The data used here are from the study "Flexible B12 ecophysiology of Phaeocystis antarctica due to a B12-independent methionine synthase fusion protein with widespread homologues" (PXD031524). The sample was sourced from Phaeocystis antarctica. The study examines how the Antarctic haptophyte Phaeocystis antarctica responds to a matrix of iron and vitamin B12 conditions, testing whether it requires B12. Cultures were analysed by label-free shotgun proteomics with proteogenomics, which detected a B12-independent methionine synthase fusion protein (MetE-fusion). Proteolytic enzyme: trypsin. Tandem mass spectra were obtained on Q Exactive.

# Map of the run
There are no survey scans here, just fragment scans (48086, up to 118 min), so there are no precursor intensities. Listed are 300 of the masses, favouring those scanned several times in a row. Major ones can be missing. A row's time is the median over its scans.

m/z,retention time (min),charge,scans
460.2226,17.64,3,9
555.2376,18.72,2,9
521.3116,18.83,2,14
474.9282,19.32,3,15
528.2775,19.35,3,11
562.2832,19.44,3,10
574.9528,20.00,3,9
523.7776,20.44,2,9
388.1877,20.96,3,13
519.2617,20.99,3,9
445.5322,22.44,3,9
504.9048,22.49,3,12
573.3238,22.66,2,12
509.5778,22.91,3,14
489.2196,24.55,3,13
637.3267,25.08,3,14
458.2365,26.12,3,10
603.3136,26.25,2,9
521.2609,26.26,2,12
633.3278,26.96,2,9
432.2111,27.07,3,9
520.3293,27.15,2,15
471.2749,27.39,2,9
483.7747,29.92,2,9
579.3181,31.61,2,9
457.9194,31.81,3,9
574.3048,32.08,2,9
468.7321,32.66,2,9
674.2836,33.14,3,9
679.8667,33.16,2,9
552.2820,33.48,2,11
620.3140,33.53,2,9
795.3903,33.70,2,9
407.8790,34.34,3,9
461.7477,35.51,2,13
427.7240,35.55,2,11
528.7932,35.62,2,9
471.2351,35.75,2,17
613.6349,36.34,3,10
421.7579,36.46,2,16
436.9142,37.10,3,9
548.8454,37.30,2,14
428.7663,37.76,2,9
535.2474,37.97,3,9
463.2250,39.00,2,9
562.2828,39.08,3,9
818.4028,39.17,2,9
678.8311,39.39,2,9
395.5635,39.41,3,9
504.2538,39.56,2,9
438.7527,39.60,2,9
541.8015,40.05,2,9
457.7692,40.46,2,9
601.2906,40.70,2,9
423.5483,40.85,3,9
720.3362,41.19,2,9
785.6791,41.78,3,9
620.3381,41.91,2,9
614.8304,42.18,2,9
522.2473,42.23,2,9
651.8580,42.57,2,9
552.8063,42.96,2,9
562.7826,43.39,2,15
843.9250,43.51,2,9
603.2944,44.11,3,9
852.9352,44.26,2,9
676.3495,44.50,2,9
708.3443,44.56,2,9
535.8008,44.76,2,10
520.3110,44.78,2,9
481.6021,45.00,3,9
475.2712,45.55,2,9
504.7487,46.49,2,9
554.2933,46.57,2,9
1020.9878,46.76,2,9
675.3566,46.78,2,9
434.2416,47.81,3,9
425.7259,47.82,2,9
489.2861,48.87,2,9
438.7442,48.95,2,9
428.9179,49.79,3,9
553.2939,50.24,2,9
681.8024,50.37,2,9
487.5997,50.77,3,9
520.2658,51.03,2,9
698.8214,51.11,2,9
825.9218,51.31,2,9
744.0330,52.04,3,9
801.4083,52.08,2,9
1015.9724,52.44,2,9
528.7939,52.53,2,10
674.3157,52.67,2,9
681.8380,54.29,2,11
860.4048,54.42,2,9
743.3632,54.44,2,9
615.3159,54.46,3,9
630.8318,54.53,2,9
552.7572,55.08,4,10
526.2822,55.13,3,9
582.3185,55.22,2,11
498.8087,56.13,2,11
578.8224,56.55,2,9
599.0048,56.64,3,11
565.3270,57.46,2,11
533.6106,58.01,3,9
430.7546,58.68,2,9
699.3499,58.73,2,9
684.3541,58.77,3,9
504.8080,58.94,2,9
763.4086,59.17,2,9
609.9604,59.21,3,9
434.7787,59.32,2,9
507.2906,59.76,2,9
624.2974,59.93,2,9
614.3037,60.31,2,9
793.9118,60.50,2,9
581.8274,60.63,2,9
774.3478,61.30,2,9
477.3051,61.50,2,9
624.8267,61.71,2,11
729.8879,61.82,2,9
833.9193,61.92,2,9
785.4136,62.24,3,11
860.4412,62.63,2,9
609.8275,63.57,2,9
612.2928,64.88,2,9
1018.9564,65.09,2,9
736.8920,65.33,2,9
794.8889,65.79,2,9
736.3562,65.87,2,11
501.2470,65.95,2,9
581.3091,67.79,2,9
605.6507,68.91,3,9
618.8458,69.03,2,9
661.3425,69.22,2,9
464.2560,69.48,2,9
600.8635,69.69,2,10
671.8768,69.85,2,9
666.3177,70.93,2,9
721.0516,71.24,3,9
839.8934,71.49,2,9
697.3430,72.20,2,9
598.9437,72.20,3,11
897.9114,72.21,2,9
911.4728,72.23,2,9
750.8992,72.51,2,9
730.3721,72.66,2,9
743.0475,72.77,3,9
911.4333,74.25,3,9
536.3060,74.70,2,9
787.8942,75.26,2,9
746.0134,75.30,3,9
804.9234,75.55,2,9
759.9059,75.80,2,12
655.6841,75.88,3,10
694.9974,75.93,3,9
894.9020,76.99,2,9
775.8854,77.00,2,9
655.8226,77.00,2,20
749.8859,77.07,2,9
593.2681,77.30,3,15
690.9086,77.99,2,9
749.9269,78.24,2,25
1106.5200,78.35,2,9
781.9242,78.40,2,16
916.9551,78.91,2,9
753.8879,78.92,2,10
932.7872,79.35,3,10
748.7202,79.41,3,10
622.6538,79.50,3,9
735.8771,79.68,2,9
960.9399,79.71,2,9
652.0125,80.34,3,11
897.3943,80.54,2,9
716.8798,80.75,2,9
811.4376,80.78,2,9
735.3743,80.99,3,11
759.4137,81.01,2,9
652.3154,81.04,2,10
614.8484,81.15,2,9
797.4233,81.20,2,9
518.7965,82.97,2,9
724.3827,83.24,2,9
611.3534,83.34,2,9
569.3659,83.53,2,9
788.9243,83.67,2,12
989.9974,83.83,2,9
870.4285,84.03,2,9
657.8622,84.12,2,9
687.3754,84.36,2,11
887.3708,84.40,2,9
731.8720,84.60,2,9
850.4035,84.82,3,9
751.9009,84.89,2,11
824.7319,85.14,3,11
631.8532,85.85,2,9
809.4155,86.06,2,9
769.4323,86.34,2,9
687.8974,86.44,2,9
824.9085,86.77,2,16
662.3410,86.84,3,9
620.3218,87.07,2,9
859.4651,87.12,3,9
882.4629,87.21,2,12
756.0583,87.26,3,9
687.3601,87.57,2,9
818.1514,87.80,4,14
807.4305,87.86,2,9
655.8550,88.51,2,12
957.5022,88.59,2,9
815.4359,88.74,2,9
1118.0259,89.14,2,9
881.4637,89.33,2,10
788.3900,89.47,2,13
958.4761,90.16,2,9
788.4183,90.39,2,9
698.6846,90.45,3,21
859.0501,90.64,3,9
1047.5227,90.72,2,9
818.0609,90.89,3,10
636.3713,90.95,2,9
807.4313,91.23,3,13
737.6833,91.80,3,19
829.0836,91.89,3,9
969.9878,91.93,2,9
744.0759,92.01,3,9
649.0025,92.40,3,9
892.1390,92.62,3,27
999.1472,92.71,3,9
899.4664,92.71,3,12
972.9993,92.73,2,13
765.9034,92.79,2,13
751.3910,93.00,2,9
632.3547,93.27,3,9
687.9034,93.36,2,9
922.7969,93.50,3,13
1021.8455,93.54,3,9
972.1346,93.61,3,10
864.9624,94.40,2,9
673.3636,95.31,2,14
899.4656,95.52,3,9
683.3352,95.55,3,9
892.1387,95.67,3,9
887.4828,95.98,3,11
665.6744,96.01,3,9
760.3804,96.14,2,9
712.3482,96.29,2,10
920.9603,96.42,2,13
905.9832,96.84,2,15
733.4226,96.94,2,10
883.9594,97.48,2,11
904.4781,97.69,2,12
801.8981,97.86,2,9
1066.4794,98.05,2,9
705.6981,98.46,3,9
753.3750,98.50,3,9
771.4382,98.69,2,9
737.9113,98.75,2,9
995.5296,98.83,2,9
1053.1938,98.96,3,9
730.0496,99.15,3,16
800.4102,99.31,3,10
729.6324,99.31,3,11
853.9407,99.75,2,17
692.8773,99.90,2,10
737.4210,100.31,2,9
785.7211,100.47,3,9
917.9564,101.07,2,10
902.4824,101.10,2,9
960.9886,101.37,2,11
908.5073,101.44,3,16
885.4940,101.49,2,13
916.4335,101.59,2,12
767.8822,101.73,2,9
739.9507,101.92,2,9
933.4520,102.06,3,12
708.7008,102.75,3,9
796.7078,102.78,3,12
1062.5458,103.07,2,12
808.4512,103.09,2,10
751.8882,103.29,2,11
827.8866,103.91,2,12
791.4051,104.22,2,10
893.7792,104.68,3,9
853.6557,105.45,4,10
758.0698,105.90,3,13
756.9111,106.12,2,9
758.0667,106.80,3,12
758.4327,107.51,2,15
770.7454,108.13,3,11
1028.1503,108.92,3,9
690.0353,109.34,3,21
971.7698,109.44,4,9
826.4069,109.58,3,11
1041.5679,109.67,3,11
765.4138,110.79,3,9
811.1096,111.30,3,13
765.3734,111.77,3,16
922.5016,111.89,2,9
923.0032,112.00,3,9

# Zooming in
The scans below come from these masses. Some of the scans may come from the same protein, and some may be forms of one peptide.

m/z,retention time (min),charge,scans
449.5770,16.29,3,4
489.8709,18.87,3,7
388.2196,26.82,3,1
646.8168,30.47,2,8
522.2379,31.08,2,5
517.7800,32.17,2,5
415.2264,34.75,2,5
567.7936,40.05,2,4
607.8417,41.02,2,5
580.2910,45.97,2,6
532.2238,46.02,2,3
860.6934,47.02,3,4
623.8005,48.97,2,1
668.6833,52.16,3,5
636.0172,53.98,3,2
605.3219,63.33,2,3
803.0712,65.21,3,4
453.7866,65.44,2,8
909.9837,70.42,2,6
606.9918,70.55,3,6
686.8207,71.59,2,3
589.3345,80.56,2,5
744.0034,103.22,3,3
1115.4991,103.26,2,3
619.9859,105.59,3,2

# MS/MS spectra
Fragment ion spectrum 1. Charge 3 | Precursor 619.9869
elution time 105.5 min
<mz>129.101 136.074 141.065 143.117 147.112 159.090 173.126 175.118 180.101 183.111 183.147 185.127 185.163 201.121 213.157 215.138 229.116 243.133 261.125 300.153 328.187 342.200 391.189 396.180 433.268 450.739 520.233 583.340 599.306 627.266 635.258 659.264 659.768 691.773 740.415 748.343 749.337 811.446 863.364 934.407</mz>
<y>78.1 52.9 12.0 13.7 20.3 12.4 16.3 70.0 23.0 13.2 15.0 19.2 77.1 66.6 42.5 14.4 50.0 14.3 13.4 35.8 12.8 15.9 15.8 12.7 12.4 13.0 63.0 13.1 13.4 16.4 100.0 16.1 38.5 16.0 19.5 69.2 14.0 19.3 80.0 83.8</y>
Candidate peptides: {"LVEVVEAALADIDESER": "99%"}
From: ACT domain-containing protein (PANT1444_LOCUS19853, A0A7S0I2V6)
Ion assignments: 175.12 [y1]; 185.13 [int AL]; 185.16 [a2]; 201.12 [int VE-28]; 213.16 [b2]; 229.12 [int VE]; 300.15 [int VEA]; 342.20 [b3]; 391.19 [y3]; 520.23 [y4]; 635.26 [y5]; 740.42 [b7]; 748.34 [y6]; 811.45 [b8]; 863.36 [y7]; 934.41 [y8]

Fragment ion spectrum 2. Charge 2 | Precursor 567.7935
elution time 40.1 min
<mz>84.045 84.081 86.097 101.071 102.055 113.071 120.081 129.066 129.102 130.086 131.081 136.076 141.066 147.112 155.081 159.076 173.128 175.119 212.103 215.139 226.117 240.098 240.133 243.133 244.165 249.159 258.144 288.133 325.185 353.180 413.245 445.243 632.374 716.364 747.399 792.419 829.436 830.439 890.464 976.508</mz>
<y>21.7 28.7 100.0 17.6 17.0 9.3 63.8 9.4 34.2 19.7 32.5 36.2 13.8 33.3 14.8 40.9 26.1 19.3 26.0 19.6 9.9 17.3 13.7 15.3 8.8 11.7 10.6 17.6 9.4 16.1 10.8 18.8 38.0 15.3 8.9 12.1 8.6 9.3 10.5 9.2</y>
Candidate peptides: {"ASASADPAAFVK": "90%"}
From: Glutaredoxin domain-containing protein (PANT1444_LOCUS20088, A0A7S0I3C5)
Ion assignments: 84.08 [imm(K-17)]; 120.08 [imm(F)]; 129.10 [y1-18]; 130.09 [y1-17]; 131.08 [a2]; 141.07 [b2-18]; 147.11 [y1]; 159.08 [b2]; 212.10 [b3-18]; 240.13 [int PAA]; 632.37 [y6]; 747.40 [y7]; 976.51 [y10]

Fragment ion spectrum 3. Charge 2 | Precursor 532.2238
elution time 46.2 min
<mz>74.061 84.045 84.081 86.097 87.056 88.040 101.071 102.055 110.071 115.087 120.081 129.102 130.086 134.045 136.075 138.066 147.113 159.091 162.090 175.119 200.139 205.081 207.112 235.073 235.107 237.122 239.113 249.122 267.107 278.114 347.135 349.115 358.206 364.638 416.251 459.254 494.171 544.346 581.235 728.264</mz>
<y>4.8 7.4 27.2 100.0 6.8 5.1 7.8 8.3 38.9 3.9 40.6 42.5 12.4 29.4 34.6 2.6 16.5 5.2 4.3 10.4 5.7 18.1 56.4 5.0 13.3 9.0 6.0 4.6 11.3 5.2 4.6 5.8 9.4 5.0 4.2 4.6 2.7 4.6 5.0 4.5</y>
Candidate peptides: {"SFYNSM(ox)IAD": "90%"}
From: Large ribosomal subunit protein uL4 C-terminal domain-containing protein (PANT1444_LOCUS7470, A0A7S0EDW9)
Ion assignments: 86.10 [imm(L/I)]; 87.06 [imm(N)]; 88.04 [imm(D)]; 120.08 [imm(F)]; 134.05 [y1]; 136.08 [imm(Y)]; 205.08 [y2]; 207.11 [a2]; 235.07 [int SM(ox)]; 235.11 [b2]; 278.11 [int YN]; 349.12 [int NSM(ox)]; 581.24 [b5-18]; 728.26 [b6-18]

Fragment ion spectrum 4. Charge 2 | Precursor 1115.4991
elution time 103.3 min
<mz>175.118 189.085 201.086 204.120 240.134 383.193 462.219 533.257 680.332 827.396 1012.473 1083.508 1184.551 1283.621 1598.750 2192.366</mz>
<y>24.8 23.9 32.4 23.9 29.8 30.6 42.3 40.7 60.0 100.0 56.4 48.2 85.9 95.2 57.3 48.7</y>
Candidate peptides: {"DTSEAGAWEVTAGQFFADAEK": "90%"}
From: Calreticulin (PANT1444_LOCUS4700, A0A7S0HGS6)
Ion assignments: 189.09 [a2]; 201.09 [int EA]; 462.22 [y4]; 533.26 [y5]; 680.33 [y6]; 827.40 [y7]; 1012.47 [y9]; 1083.51 [y10]; 1184.55 [y11]; 1283.62 [y12]; 1598.75 [y14]

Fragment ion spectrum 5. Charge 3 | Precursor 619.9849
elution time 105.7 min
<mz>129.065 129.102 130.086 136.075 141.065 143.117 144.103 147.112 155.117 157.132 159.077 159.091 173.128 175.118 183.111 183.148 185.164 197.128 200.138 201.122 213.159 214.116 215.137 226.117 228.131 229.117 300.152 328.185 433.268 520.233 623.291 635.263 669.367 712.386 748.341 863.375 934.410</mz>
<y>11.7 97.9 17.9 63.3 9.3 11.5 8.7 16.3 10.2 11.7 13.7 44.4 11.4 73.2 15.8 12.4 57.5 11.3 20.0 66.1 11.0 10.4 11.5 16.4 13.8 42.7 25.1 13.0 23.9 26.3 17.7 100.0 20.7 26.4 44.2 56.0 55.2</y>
Same precursor as scan 1 and at about the same time. The peaks in common include scan 1's b2, y1, y4, y5, y6, y7 and y8.
Candidate peptides: {"LVEVVEAALADIDESER": "90%"}
From: ACT domain-containing protein (PANT1444_LOCUS19853, A0A7S0I2V6)
Ion assignments: 175.12 [y1]; 185.16 [a2]; 213.16 [b2]; 300.15 [int VEA]; 328.19 [int VEV]; 520.23 [y4]; 635.26 [y5]; 748.34 [y6]; 863.38 [y7]; 934.41 [y8]

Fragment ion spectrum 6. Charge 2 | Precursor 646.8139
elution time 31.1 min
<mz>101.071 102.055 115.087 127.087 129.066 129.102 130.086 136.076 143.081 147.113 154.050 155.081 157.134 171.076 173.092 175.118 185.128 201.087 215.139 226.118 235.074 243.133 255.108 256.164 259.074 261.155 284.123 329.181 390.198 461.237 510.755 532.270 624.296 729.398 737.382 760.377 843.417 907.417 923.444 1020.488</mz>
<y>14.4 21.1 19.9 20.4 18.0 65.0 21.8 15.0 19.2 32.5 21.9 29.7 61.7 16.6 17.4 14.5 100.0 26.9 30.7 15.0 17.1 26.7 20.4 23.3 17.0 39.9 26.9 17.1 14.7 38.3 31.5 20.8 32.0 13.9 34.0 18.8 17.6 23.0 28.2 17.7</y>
Candidate peptides: {"AGSGPGELYDQAK": "90%"}
From: ACT domain-containing protein (PANT1444_LOCUS19853, A0A7S0I2V6)
Ion assignments: 101.07 [a2]; 102.06 [imm(E)]; 129.07 [b2]; 129.10 [y1-18]; 130.09 [y1-17]; 136.08 [imm(Y)]; 147.11 [y1]; 255.11 [b4-18]; 284.12 [int PGE]; 329.18 [y3-17]; 461.24 [y4]; 510.76 [y9^2]; 624.30 [y5]; 737.38 [y6]; 923.44 [y8]; 1020.49 [y9]

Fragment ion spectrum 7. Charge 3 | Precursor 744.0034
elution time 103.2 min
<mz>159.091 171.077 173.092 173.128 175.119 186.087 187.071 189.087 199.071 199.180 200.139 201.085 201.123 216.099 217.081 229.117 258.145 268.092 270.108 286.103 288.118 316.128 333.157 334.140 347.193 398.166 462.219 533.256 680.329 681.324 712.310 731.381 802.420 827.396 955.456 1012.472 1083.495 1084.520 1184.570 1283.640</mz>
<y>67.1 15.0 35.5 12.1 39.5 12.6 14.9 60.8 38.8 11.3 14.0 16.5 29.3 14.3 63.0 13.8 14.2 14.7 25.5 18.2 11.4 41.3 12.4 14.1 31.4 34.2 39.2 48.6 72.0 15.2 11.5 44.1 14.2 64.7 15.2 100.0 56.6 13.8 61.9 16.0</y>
The same neutral mass as scan 4, at another charge and at about the same time. Shared peaks include scan 4's y4, y5, y6, y7, y9, y10, y11 and y12.
Candidate peptides: {"DTSEAGAWEVTAGQFFADAEK": "99%"}
From: Calreticulin (PANT1444_LOCUS4700, A0A7S0HGS6)
Ion assignments: 159.09 [imm(W)]; 173.09 [int TA]; 173.13 [int VT-28]; 186.09 [int GQ]; 187.07 [int AD]; 189.09 [a2]; 199.07 [b2-18]; 201.09 [int EA]; 201.12 [int VT]; 217.08 [b2]; 229.12 [int EV]; 258.15 [y2-18]; 270.11 [int SEA-18]; 286.10 [b3-18]; 288.12 [int SEA]; 316.13 [int WE]; 333.16 [int GQF]; 334.14 [int FAD]; 347.19 [y3]; 462.22 [y4]; 533.26 [y5]; 680.33 [y6]; 827.40 [y7]; 955.46 [y8]; 1012.47 [y9]; 1083.50 [y10]; 1184.57 [y11]; 1283.64 [y12]

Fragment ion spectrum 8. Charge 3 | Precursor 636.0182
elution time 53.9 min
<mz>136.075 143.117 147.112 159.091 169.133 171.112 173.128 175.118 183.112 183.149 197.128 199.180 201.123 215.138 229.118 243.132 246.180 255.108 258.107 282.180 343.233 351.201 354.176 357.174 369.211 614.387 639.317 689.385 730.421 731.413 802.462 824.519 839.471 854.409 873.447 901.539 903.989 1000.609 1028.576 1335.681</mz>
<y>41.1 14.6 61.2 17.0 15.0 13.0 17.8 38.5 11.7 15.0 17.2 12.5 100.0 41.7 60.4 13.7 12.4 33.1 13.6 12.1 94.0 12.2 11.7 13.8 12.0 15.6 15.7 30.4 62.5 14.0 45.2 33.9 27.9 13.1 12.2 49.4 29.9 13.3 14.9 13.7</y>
Candidate peptides: {"VEAARPQDQSPLASIPVK": "90%"}
From: Uncharacterized protein (PANT1444_LOCUS9221, A0A7S0EM55)
Ion assignments: 147.11 [y1]; 201.12 [a2]; 229.12 [b2]; 246.18 [y2]; 282.18 [int PLA]; 343.23 [y3]; 369.21 [int SPLA]; 614.39 [y6]; 824.52 [y8]; 839.47 [y16^2]; 903.99 [y17^2]

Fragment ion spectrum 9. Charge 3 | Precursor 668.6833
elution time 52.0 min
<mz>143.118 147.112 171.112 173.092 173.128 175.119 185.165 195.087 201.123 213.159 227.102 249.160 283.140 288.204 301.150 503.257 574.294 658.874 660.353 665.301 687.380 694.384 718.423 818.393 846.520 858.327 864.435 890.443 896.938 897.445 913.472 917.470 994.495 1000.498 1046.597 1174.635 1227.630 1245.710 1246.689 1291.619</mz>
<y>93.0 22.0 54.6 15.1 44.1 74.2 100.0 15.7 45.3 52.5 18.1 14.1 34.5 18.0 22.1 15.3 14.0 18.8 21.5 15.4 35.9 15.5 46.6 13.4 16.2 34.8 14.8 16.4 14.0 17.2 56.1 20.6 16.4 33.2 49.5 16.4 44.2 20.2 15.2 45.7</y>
Candidate peptides: {"AVEDTTAAAQAEKPVFLSR": "99%"}
From: PRP28/DDX23-like helical domain-containing protein (PANT1444_LOCUS19040, A0A7S0I0U1)
Ion assignments: 143.12 [a2]; 171.11 [b2]; 175.12 [y1]; 658.87 [y12^2]; 694.38 [y13^2]; 718.42 [y6]; 846.52 [y7]; 917.47 [y17^2]; 1046.60 [y9]

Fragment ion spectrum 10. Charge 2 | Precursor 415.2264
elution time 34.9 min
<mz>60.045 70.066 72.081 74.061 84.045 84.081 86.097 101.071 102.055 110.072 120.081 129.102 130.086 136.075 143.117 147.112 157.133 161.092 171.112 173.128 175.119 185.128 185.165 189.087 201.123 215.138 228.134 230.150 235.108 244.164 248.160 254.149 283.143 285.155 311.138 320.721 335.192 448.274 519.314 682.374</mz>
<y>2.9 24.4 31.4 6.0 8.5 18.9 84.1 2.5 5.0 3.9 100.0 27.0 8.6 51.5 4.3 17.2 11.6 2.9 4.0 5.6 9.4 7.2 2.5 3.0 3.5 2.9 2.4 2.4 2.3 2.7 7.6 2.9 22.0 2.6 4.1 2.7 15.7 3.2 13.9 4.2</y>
Candidate peptides: {"FYAISTK": "99%"}
From: Calreticulin (PANT1444_LOCUS4700, A0A7S0HGS6)
Ion assignments: 60.05 [imm(S)]; 74.06 [imm(T)]; 84.08 [imm(K-17)]; 86.10 [imm(L/I)]; 120.08 [imm(F)]; 129.10 [y1-18]; 130.09 [y1-17]; 136.08 [imm(Y)]; 147.11 [y1]; 157.13 [int AI-28]; 161.09 [int ST-28]; 173.13 [int IS-28]; 185.13 [int AI]; 189.09 [int ST]; 201.12 [int IS]; 230.15 [y2-18]; 235.11 [int YA]; 248.16 [y2]; 283.14 [a2]; 311.14 [b2]; 335.19 [y3]; 448.27 [y4]; 519.31 [y5]; 682.37 [y6]

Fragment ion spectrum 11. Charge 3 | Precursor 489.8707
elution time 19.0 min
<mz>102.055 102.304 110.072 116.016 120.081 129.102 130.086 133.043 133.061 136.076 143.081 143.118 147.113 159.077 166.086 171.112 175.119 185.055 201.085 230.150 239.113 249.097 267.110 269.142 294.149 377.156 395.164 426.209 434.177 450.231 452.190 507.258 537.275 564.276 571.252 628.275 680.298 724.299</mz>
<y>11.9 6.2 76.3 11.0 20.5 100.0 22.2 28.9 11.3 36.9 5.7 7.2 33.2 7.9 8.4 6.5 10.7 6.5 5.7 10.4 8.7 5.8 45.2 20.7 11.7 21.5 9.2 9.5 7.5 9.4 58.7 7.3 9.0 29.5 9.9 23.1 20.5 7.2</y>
Candidate peptides: {"HEQGIDC(cam)GGGYM(ox)K": "99%"}
From: Calreticulin (PANT1444_LOCUS4700, A0A7S0HGS6)
Ion assignments: 102.06 [imm(E)]; 110.07 [imm(H)]; 129.10 [y1-18]; 130.09 [y1-17]; 133.04 [imm(C(cam))]; 136.08 [imm(Y)]; 143.12 [int GI-28]; 147.11 [y1]; 171.11 [int GI]; 230.15 [y2-64]; 239.11 [a2]; 249.10 [b2-18]; 267.11 [b2]; 294.15 [y2]; 377.16 [b3-18]; 395.16 [b3]; 434.18 [b4-18]; 450.23 [y4-64]; 452.19 [b4]; 507.26 [y5-64]; 564.28 [y6-64]; 571.25 [y5]; 628.28 [y6]; 680.30 [b6]

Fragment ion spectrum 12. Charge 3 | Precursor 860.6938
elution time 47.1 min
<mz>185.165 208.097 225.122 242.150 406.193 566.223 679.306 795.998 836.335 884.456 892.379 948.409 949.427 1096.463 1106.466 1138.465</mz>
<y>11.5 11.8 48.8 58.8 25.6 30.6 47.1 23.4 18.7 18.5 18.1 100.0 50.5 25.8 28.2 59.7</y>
Candidate peptides: {"LQGGADEDKYNM(ox)M(ox)FGPDIC(cam)GSDK": "60%"}
From: Calreticulin (PANT1444_LOCUS4700, A0A7S0HGS6), if the peptide is right
Ion assignments: 225.12 [b2-17]; 242.15 [b2]; 406.19 [y4]; 566.22 [y5]; 679.31 [y6]; 836.34 [b15-18^2]; 948.41 [y9]

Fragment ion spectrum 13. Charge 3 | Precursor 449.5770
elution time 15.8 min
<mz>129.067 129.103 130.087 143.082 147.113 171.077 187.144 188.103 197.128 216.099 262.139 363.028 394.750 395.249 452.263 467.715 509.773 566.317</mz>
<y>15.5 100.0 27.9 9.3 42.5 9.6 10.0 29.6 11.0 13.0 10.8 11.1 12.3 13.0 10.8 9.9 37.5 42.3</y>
Candidate peptides: {"NTLDDEK(me3)VKDK": "45%", "NTLDDEKVK(me3)DK": "45%"}
From: Heat shock protein 70 (PANT1444_LOCUS8544, A0A7S0EID2)
Ion assignments for the first candidate: 129.10 [y1-18]; 130.09 [y1-17]; 147.11 [y1]; 188.10 [a2]; 216.10 [b2]; 262.14 [y2]; 394.75 [y6^2]; 452.26 [y7^2]; 509.77 [y8^2]; 566.32 [y9^2]

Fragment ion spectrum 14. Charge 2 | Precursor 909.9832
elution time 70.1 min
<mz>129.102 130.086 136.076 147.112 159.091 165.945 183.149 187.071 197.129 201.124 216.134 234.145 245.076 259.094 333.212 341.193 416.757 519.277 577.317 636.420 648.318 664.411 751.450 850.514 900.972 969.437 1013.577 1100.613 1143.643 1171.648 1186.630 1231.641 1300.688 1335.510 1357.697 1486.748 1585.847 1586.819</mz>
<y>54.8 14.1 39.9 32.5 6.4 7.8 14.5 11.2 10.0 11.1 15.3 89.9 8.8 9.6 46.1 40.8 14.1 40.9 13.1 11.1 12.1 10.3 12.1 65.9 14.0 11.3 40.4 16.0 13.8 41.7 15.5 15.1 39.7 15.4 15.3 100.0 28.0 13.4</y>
Candidate peptides: {"(ac)-AARPLISVYSAEGEVSK": "99%"}
From: Large ribosomal subunit protein uL4 C-terminal domain-containing protein (PANT1444_LOCUS7470, A0A7S0EDW9)
Ion assignments: 129.10 [y1-18]; 130.09 [y1-17]; 136.08 [imm(Y)]; 147.11 [y1]; 187.07 [int EG]; 201.12 [int IS]; 216.13 [y2-18]; 234.15 [y2]; 333.21 [y3]; 341.19 [b3]; 416.76 [b8-18^2]; 519.28 [y5]; 577.32 [b11-18^2]; 636.42 [a6]; 648.32 [y6]; 664.41 [b6]; 751.45 [b7]; 850.51 [b8]; 900.97 [p-18^2]; 1013.58 [b9]; 1100.61 [b10]; 1143.64 [a11]; 1171.65 [b11]; 1300.69 [b12]; 1357.70 [b13]; 1486.75 [b14]

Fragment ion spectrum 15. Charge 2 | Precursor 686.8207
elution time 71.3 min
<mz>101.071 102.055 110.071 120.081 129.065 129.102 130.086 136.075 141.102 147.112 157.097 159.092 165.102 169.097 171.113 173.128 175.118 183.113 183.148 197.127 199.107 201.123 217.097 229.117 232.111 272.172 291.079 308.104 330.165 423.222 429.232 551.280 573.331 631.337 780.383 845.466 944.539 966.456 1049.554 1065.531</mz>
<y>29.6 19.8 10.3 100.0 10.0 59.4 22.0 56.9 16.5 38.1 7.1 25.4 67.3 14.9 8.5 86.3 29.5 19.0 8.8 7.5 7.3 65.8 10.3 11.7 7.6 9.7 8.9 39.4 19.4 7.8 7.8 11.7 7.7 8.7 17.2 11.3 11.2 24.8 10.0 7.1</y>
Candidate peptides: {"FC(cam)VWTQGAFEK": "99%"}
From: Large ribosomal subunit protein uL4 C-terminal domain-containing protein (PANT1444_LOCUS7470, A0A7S0EDW9)
Ion assignments: 101.07 [imm(Q)]; 102.06 [imm(E)]; 120.08 [imm(F)]; 129.10 [y1-18]; 130.09 [y1-17]; 147.11 [y1]; 159.09 [imm(W)]; 308.10 [b2]; 423.22 [y3]; 551.28 [y5]; 780.38 [y7]; 966.46 [y8]; 1065.53 [y9]

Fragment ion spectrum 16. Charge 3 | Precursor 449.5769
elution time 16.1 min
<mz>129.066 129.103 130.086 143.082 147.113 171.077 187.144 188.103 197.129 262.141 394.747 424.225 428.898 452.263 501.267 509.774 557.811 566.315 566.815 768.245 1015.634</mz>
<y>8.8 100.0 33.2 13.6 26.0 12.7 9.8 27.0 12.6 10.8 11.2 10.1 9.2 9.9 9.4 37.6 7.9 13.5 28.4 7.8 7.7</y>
Candidate peptides: {"NTLDDEK(me3)VKDK": "45%", "NTLDDEKVK(me3)DK": "45%"}
From: Heat shock protein 70 (PANT1444_LOCUS8544, A0A7S0EID2)
Ion assignments for the first candidate: 129.10 [y1-18]; 130.09 [y1-17]; 147.11 [y1]; 188.10 [a2]; 262.14 [y2]; 394.75 [y6^2]; 452.26 [y7^2]; 501.27 [y8-17^2]; 509.77 [y8^2]; 557.81 [y9-17^2]; 566.32 [y9^2]

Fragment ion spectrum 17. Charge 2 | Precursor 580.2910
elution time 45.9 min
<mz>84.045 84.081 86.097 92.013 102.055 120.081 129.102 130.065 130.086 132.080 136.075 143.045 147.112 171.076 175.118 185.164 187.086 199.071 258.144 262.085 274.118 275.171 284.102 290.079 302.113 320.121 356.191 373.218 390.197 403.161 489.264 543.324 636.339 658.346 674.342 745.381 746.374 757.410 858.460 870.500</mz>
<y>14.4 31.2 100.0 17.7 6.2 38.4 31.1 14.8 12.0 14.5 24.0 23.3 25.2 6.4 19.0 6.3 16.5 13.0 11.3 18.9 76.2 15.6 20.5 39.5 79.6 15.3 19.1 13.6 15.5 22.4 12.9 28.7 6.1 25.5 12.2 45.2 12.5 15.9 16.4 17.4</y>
Candidate peptides: {"C(cam)ELVDGIPTR": "99%"}
From: Uncharacterized protein (PANT1444_LOCUS16250, A0A7S0F396)
Ion assignments: 84.05 [imm(E-18)]; 86.10 [imm(L/I)]; 102.06 [imm(E)]; 175.12 [y1]; 262.09 [a2]; 290.08 [b2]; 356.19 [y3-17]; 373.22 [y3]; 403.16 [b3]; 543.32 [y5]; 658.35 [y6]; 757.41 [y7]; 870.50 [y8]

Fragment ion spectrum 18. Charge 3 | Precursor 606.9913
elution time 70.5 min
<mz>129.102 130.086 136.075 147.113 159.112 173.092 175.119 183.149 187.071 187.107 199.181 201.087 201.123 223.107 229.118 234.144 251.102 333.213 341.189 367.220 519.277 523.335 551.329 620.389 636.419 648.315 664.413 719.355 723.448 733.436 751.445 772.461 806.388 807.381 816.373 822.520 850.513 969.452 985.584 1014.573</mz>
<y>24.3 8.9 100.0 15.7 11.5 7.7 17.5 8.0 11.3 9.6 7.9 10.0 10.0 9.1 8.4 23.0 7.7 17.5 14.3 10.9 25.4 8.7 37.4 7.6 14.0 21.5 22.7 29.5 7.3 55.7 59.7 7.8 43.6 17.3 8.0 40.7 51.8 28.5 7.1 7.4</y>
The same neutral mass as scan 14, at another charge and at about the same time. The peaks in common include scan 14's b6, b7, b8, y1, y2, y3, y5 and y6.
Candidate peptides: {"(ac)-AARPLISVYSAEGEVSK": "99%"}
From: Large ribosomal subunit protein uL4 C-terminal domain-containing protein (PANT1444_LOCUS7470, A0A7S0EDW9)
Ion assignments: 129.10 [y1-18]; 130.09 [y1-17]; 136.08 [imm(Y)]; 147.11 [y1]; 159.11 [int SV-28]; 173.09 [int AE-28]; 187.07 [int EG]; 187.11 [int SV]; 201.09 [int AE]; 201.12 [int IS]; 223.11 [int YS-28]; 229.12 [int EV]; 234.14 [y2]; 251.10 [int YS]; 333.21 [y3]; 341.19 [b3]; 367.22 [b7-18^2]; 519.28 [y5]; 523.34 [a5]; 551.33 [b5]; 636.42 [a6]; 648.32 [y6]; 664.41 [b6]; 719.36 [y7]; 723.45 [a7]; 733.44 [b7-18]; 751.45 [b7]; 806.39 [y8]; 822.52 [a8]; 850.51 [b8]; 969.45 [y9]

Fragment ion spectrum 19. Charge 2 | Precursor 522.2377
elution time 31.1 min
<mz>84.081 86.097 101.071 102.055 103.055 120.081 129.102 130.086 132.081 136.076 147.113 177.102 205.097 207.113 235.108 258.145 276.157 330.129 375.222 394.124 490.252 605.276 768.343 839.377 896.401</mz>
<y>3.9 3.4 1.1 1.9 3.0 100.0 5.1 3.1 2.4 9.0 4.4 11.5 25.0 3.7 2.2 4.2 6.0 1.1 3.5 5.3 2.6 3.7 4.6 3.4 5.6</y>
Candidate peptides: {"FGAYDDVEK": "99%"}
From: Large ribosomal subunit protein uL4 C-terminal domain-containing protein (PANT1444_LOCUS7470, A0A7S0EDW9)
Ion assignments: 84.08 [imm(K-17)]; 102.06 [imm(E)]; 120.08 [imm(F)]; 129.10 [y1-18]; 130.09 [y1-17]; 136.08 [imm(Y)]; 147.11 [y1]; 177.10 [a2]; 205.10 [b2]; 207.11 [int AY-28]; 235.11 [int AY]; 258.15 [y2-18]; 276.16 [y2]; 330.13 [int DDV]; 375.22 [y3]; 394.12 [int YDD]; 490.25 [y4]; 605.28 [y5]; 768.34 [y6]; 839.38 [y7]; 896.40 [y8]

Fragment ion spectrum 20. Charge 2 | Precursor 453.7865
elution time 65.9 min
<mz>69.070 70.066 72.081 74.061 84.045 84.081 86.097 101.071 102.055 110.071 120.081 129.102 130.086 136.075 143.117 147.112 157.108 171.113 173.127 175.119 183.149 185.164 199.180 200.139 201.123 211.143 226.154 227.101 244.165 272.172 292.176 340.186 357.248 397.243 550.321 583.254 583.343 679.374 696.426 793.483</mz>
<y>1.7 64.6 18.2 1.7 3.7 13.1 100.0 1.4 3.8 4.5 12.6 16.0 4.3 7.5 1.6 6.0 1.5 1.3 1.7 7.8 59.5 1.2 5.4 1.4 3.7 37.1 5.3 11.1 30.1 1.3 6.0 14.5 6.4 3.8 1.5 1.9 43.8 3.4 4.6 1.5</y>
Candidate peptides: {"LPIPELPK": "99%"}
From: ACT domain-containing protein (PANT1444_LOCUS19853, A0A7S0I2V6)
Ion assignments: 70.07 [imm(P)]; 84.05 [imm(E-18)]; 84.08 [imm(K-17)]; 86.10 [imm(L/I)]; 102.06 [imm(E)]; 129.10 [y1-18]; 130.09 [y1-17]; 147.11 [y1]; 183.15 [a2]; 211.14 [b2]; 226.15 [y2-18]; 227.10 [int PE]; 244.17 [y2]; 292.18 [y5^2]; 340.19 [int IPE]; 357.25 [y3]; 397.24 [y7^2]; 550.32 [b5]; 583.34 [y5]; 696.43 [y6]; 793.48 [y7]

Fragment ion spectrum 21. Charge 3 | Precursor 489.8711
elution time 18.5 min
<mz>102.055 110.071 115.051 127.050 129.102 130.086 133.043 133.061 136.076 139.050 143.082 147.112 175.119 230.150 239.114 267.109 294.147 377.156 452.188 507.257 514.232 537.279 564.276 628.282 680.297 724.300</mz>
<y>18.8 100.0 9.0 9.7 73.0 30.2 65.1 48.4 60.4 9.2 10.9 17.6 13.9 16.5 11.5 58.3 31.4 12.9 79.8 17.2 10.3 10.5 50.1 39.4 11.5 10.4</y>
The same precursor as scan 11. Recurring here: scan 11's b2, b4, b6, y1 and y2.
Candidate peptides: {"HEQGIDC(cam)GGGYM(ox)K": "99%"}
From: Calreticulin (PANT1444_LOCUS4700, A0A7S0HGS6)
Ion assignments: 102.06 [imm(E)]; 110.07 [imm(H)]; 115.05 [int GG]; 129.10 [y1-18]; 130.09 [y1-17]; 133.04 [imm(C(cam))]; 136.08 [imm(Y)]; 147.11 [y1]; 230.15 [y2-64]; 239.11 [a2]; 267.11 [b2]; 294.15 [y2]; 377.16 [b3-18]; 452.19 [b4]; 507.26 [y5-64]; 514.23 [y4]; 564.28 [y6-64]; 680.30 [b6]

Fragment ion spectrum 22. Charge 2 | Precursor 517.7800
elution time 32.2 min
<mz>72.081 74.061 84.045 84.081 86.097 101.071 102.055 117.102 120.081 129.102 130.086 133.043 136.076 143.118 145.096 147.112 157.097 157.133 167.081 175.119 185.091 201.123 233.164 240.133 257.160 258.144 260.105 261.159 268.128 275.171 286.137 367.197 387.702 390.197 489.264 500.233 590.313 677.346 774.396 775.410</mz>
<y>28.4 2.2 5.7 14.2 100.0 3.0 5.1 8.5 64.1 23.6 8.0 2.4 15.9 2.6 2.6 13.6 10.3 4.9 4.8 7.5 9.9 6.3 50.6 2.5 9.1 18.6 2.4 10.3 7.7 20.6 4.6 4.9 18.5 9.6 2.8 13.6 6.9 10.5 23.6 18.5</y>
Candidate peptides: {"IFPSTVDQK": "99%"}
From: Calreticulin (PANT1444_LOCUS4700, A0A7S0HGS6)
Ion assignments: 72.08 [imm(V)]; 74.06 [imm(T)]; 84.05 [imm(Q-17)]; 84.08 [imm(K-17)]; 86.10 [imm(L/I)]; 101.07 [imm(Q)]; 120.08 [imm(F)]; 129.10 [y1-18]; 130.09 [y1-17]; 147.11 [y1]; 157.10 [int PS-28]; 167.08 [int PS-18]; 185.09 [int PS]; 201.12 [int TV]; 233.16 [a2]; 257.16 [y2-18]; 258.14 [y2-17]; 261.16 [b2]; 268.13 [int PST-18]; 275.17 [y2]; 286.14 [int PST]; 387.70 [y7^2]; 390.20 [y3]; 489.26 [y4]; 500.23 [int PSTVD]; 590.31 [y5]; 677.35 [y6]; 774.40 [y7]

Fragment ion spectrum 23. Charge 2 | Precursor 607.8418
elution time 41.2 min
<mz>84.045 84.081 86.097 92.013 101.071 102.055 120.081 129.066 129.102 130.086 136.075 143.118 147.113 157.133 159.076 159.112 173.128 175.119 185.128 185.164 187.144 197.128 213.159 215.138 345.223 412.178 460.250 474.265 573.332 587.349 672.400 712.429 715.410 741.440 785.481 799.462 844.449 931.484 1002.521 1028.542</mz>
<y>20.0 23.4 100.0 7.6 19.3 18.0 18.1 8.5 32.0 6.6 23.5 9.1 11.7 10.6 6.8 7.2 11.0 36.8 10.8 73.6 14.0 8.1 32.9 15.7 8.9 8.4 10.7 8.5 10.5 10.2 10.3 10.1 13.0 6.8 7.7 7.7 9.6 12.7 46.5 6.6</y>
Candidate peptides: {"LVASEQIEAVR": "99%"}
From: ACT domain-containing protein (PANT1444_LOCUS19853, A0A7S0I2V6)
Ion assignments: 84.05 [imm(E-18)]; 86.10 [imm(L/I)]; 101.07 [imm(Q)]; 102.06 [imm(E)]; 159.08 [int AS]; 175.12 [y1]; 185.16 [a2]; 213.16 [b2]; 345.22 [y3]; 474.27 [y4]; 587.35 [y5]; 715.41 [y6]; 844.45 [y7]; 931.48 [y8]; 1002.52 [y9]

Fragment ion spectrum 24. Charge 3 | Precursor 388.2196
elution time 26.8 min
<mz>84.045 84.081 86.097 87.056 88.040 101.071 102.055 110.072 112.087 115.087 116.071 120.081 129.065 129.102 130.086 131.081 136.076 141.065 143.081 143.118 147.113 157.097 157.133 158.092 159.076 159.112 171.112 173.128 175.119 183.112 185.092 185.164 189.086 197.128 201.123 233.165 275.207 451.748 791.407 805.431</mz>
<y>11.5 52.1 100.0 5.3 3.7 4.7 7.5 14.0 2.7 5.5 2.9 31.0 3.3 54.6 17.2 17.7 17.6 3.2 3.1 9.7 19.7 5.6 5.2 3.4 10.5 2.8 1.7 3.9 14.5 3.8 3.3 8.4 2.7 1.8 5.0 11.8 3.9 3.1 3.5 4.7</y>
Relative to scan 22, the neutral mass is about 128.09 Da heavier. The peaks in common include that scan's y1. Shifted by that mass, divided by the ion's charge: scan 22's y6 to 805.43 (y7 here), y7^2 to 451.75 (y8^2 here).
Candidate peptides: {"IFPSTVDQKK": "90%"}
From: Calreticulin (PANT1444_LOCUS4700, A0A7S0HGS6)
Ion assignments: 84.05 [imm(Q-17)]; 84.08 [imm(K-17)]; 86.10 [imm(L/I)]; 88.04 [imm(D)]; 101.07 [imm(Q)]; 120.08 [imm(F)]; 129.10 [y1-18]; 130.09 [y1-17]; 147.11 [y1]; 233.17 [a2]; 275.21 [y2]; 451.75 [y8^2]; 805.43 [y7]

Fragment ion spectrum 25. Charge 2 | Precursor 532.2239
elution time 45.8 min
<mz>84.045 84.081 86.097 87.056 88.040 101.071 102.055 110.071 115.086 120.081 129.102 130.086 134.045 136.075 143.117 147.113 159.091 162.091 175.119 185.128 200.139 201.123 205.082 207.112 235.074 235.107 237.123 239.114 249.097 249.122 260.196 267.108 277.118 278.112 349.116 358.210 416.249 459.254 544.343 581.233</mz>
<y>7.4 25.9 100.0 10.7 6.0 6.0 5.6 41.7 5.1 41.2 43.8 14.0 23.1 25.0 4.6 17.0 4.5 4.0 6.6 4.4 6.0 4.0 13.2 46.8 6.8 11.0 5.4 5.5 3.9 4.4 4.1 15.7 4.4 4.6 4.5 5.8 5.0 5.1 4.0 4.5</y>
The same precursor as scan 3 and at about the same time. Recurring here: scan 3's b2, y1 and y2.
Candidate peptides: {"SFYNSM(ox)IAD": "90%"}
From: Large ribosomal subunit protein uL4 C-terminal domain-containing protein (PANT1444_LOCUS7470, A0A7S0EDW9)
Ion assignments: 86.10 [imm(L/I)]; 87.06 [imm(N)]; 88.04 [imm(D)]; 120.08 [imm(F)]; 134.05 [y1]; 136.08 [imm(Y)]; 185.13 [int IA]; 205.08 [y2]; 207.11 [a2]; 235.07 [int SM(ox)]; 235.11 [b2]; 278.11 [int YN]; 349.12 [int NSM(ox)]; 581.23 [b5-18]

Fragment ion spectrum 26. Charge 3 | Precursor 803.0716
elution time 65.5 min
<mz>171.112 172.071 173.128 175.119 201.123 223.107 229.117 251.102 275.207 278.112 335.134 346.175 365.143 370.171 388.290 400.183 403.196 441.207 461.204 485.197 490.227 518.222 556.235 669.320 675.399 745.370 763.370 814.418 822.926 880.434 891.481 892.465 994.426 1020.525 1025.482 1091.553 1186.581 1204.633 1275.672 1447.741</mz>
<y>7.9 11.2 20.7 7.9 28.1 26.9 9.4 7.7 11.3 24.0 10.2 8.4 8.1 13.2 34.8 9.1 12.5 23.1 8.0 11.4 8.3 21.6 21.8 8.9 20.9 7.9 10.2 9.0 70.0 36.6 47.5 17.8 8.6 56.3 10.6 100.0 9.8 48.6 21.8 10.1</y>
Candidate peptides: {"LSYNGIDPTGNALAESETADLKK": "99%"}
From: ACT domain-containing protein (PANT1444_LOCUS19853, A0A7S0I2V6)
Ion assignments: 171.11 [int GI]; 172.07 [int NG]; 173.13 [a2]; 201.12 [b2]; 223.11 [int SY-28]; 229.12 [int ID]; 251.10 [int SY]; 275.21 [y2]; 278.11 [int YN]; 335.13 [int YNG]; 346.18 [b3-18]; 365.14 [int SYN]; 370.17 [int PTGN]; 388.29 [y3]; 400.18 [int NGID]; 441.21 [int PTGNA]; 461.20 [b4-17]; 518.22 [b5-17]; 675.40 [y6]; 814.42 [y16-17^2]; 822.93 [y16^2]; 880.43 [y17^2]; 891.48 [y8]; 1020.53 [y9]; 1091.55 [y10]; 1204.63 [y11]; 1275.67 [y12]

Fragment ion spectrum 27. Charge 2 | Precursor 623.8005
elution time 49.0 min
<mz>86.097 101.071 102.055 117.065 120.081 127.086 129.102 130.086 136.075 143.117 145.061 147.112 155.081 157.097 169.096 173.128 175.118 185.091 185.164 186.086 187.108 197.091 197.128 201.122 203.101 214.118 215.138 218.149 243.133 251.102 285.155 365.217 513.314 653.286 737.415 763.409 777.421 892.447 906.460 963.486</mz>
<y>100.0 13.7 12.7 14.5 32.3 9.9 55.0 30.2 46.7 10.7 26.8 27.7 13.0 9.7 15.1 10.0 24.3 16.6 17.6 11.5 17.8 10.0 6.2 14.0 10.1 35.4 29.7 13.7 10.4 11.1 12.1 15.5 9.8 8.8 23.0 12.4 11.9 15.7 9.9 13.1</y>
Candidate peptides: {"SGSDYSATIFAK": "90%"}
From: ACT domain-containing protein (PANT1444_LOCUS19853, A0A7S0I2V6)
Ion assignments: 86.10 [imm(L/I)]; 117.07 [a2]; 120.08 [imm(F)]; 129.10 [y1-18]; 130.09 [y1-17]; 136.08 [imm(Y)]; 145.06 [b2]; 147.11 [y1]; 197.13 [int TI-18]; 201.12 [y2-17]; 215.14 [int TI]; 218.15 [y2]; 251.10 [int YS]; 365.22 [y3]; 737.42 [y7]

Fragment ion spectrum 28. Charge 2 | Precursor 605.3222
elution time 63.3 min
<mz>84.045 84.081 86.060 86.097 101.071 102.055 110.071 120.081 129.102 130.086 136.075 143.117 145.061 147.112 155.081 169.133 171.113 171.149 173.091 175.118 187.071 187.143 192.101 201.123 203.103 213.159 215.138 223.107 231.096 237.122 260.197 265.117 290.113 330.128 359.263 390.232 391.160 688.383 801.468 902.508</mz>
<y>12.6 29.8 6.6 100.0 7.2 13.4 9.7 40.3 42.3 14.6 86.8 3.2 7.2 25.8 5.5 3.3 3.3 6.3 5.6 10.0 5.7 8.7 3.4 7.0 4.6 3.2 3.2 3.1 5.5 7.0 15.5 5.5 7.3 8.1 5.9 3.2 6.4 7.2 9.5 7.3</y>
Candidate peptides: {"GSYTIDDVVLK": "99%"}
From: H(+)-transporting two-sector ATPase (PANT1444_LOCUS12218, A0A7S0HS40)
Ion assignments: 84.08 [imm(K-17)]; 86.10 [imm(L/I)]; 129.10 [y1-18]; 130.09 [y1-17]; 136.08 [imm(Y)]; 145.06 [b2]; 147.11 [y1]; 187.14 [int TI-28]; 213.16 [int VL]; 215.14 [int TI]; 237.12 [int YT-28]; 260.20 [y2]; 265.12 [int YT]; 290.11 [b3-18]; 330.13 [int DDV]; 359.26 [y3]; 391.16 [b4-18]; 688.38 [y6]; 801.47 [y7]; 902.51 [y8]

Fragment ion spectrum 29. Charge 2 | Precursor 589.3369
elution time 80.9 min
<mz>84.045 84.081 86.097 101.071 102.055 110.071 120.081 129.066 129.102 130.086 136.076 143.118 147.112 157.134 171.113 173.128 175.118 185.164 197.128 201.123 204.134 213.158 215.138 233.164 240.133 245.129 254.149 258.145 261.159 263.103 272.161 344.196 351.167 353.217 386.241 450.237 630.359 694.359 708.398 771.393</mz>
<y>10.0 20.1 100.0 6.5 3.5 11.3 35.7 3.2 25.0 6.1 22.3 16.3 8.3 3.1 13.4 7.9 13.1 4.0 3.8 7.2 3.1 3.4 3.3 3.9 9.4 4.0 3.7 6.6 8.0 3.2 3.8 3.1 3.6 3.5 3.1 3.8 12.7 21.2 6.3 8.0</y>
Candidate peptides: {"VASLLPFVM(ox)GK": "99%"}
From: Ribosomal protein S18 (rps18, G9FI51)
Ion assignments: 84.08 [imm(K-17)]; 86.10 [imm(L/I)]; 120.08 [imm(F)]; 129.10 [y1-18]; 130.09 [y1-17]; 143.12 [a2]; 147.11 [y1]; 171.11 [b2]; 173.13 [int SL-28]; 201.12 [int SL]; 204.13 [y2]; 240.13 [b3-18]; 245.13 [int PF]; 254.15 [int ASL-18]; 258.15 [b3]; 272.16 [int ASL]; 344.20 [int PFV]; 351.17 [y3]; 353.22 [b4-18]; 386.24 [y4-64]; 450.24 [y4]; 630.36 [y6-64]; 694.36 [y6]

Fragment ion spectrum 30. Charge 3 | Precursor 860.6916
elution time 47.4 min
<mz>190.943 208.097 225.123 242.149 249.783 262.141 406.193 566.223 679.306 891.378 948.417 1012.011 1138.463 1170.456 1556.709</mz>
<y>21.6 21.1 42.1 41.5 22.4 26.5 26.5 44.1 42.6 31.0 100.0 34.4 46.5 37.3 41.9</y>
Candidate peptides: {"LQGGADEDKYNM(ox)M(ox)FGPDIC(cam)GSDK": "90%"}
From: Calreticulin (PANT1444_LOCUS4700, A0A7S0HGS6)
Ion assignments: 225.12 [b2-17]; 242.15 [b2]; 262.14 [y2]; 406.19 [y4]; 566.22 [y5]; 679.31 [y6]; 891.38 [y8]; 948.42 [y9]

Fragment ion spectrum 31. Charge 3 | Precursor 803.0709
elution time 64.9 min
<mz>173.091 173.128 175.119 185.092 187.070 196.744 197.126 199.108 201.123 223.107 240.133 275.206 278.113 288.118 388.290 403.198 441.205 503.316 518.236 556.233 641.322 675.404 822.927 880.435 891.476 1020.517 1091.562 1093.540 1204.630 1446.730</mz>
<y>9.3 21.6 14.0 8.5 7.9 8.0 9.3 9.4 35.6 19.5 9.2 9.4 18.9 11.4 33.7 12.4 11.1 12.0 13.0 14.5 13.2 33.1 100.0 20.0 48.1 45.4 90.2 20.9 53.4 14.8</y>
The same precursor as scan 26. Recurring here: scan 26's y3, y6, y8, y9, y10, y11, y16^2 and y17^2.
Candidate peptides: {"LSYNGIDPTGNALAESETADLKK": "99%"}
From: ACT domain-containing protein (PANT1444_LOCUS19853, A0A7S0I2V6)
Ion assignments: 173.09 [int TA]; 173.13 [a2]; 187.07 [int AD]; 199.11 [int PT]; 201.12 [b2]; 275.21 [y2]; 278.11 [int YN]; 288.12 [int AES]; 388.29 [y3]; 441.21 [int PTGNA]; 503.32 [y4]; 675.40 [y6]; 822.93 [y16^2]; 880.44 [y17^2]; 891.48 [y8]; 1020.52 [y9]; 1091.56 [y10]; 1204.63 [y11]; 1446.73 [y14]

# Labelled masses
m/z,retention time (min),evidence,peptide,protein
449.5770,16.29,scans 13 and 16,NTLDDEK(me3)VKDK (site uncertain),Heat shock protein 70 (A0A7S0EID2)
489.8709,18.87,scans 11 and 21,HEQGIDC(cam)GGGYM(ox)K,Calreticulin (A0A7S0HGS6)
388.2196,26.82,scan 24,IFPSTVDQKK,Calreticulin (A0A7S0HGS6)
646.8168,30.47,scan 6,AGSGPGELYDQAK,ACT domain-containing protein (A0A7S0I2V6)
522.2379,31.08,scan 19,FGAYDDVEK,Large ribosomal subunit protein uL4 C-terminal domain-containing protein (A0A7S0EDW9)
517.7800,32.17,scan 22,IFPSTVDQK,Calreticulin (A0A7S0HGS6)
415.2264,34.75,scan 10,FYAISTK,Calreticulin (A0A7S0HGS6)
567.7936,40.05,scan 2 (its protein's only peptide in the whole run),ASASADPAAFVK,Glutaredoxin domain-containing protein (A0A7S0I3C5) (rests on one peptide)
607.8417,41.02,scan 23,LVASEQIEAVR,ACT domain-containing protein (A0A7S0I2V6)
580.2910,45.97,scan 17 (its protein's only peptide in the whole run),C(cam)ELVDGIPTR,Uncharacterized protein (A0A7S0F396) (rests on one peptide)
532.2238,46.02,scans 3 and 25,SFYNSM(ox)IAD,Large ribosomal subunit protein uL4 C-terminal domain-containing protein (A0A7S0EDW9)
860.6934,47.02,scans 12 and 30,LQGGADEDKYNM(ox)M(ox)FGPDIC(cam)GSDK,Calreticulin (A0A7S0HGS6)
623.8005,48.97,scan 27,SGSDYSATIFAK,ACT domain-containing protein (A0A7S0I2V6)
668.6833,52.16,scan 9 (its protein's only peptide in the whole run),AVEDTTAAAQAEKPVFLSR,PRP28/DDX23-like helical domain-containing protein (A0A7S0I0U1) (rests on one peptide)
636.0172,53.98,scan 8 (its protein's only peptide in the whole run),VEAARPQDQSPLASIPVK,Uncharacterized protein (A0A7S0EM55) (rests on one peptide)
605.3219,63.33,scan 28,GSYTIDDVVLK,H(+)-transporting two-sector ATPase (A0A7S0HS40)
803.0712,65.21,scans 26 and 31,LSYNGIDPTGNALAESETADLKK,ACT domain-containing protein (A0A7S0I2V6)
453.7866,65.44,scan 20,LPIPELPK,ACT domain-containing protein (A0A7S0I2V6)
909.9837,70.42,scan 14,(ac)-AARPLISVYSAEGEVSK,Large ribosomal subunit protein uL4 C-terminal domain-containing protein (A0A7S0EDW9)
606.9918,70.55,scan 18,(ac)-AARPLISVYSAEGEVSK,Large ribosomal subunit protein uL4 C-terminal domain-containing protein (A0A7S0EDW9)
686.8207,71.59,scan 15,FC(cam)VWTQGAFEK,Large ribosomal subunit protein uL4 C-terminal domain-containing protein (A0A7S0EDW9)
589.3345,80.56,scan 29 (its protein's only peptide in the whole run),VASLLPFVM(ox)GK,rps18 (rests on one peptide)
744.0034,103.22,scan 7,DTSEAGAWEVTAGQFFADAEK,Calreticulin (A0A7S0HGS6)
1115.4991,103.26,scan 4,DTSEAGAWEVTAGQFFADAEK,Calreticulin (A0A7S0HGS6)
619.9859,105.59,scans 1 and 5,LVEVVEAALADIDESER,ACT domain-containing protein (A0A7S0I2V6)

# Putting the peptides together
- Scans 1, 5, 6, 20, 23, 26, 27 and 31: 6 peptides of ACT domain-containing protein (PANT1444_LOCUS19853, A0A7S0I2V6). These scans cover residues 9-16, 76-92, 96-106, 258-269, 592-614 and 659-671 of its 914 residues.
- Scans 3, 14, 15, 18, 19 and 25: 4 peptides of Large ribosomal subunit protein uL4 C-terminal domain-containing protein (PANT1444_LOCUS7470, A0A7S0EDW9). These scans cover residues 2-18, 172-180, 247-257 and 379-387 of its 387 residues.
- Scans 4, 7, 10, 11, 21, 22, 24 and 30: 6 peptides of Calreticulin (PANT1444_LOCUS4700, A0A7S0HGS6). These scans cover residues 47-67, 79-85 and 104-149 of its 405 residues. Scan 12 may belong here too.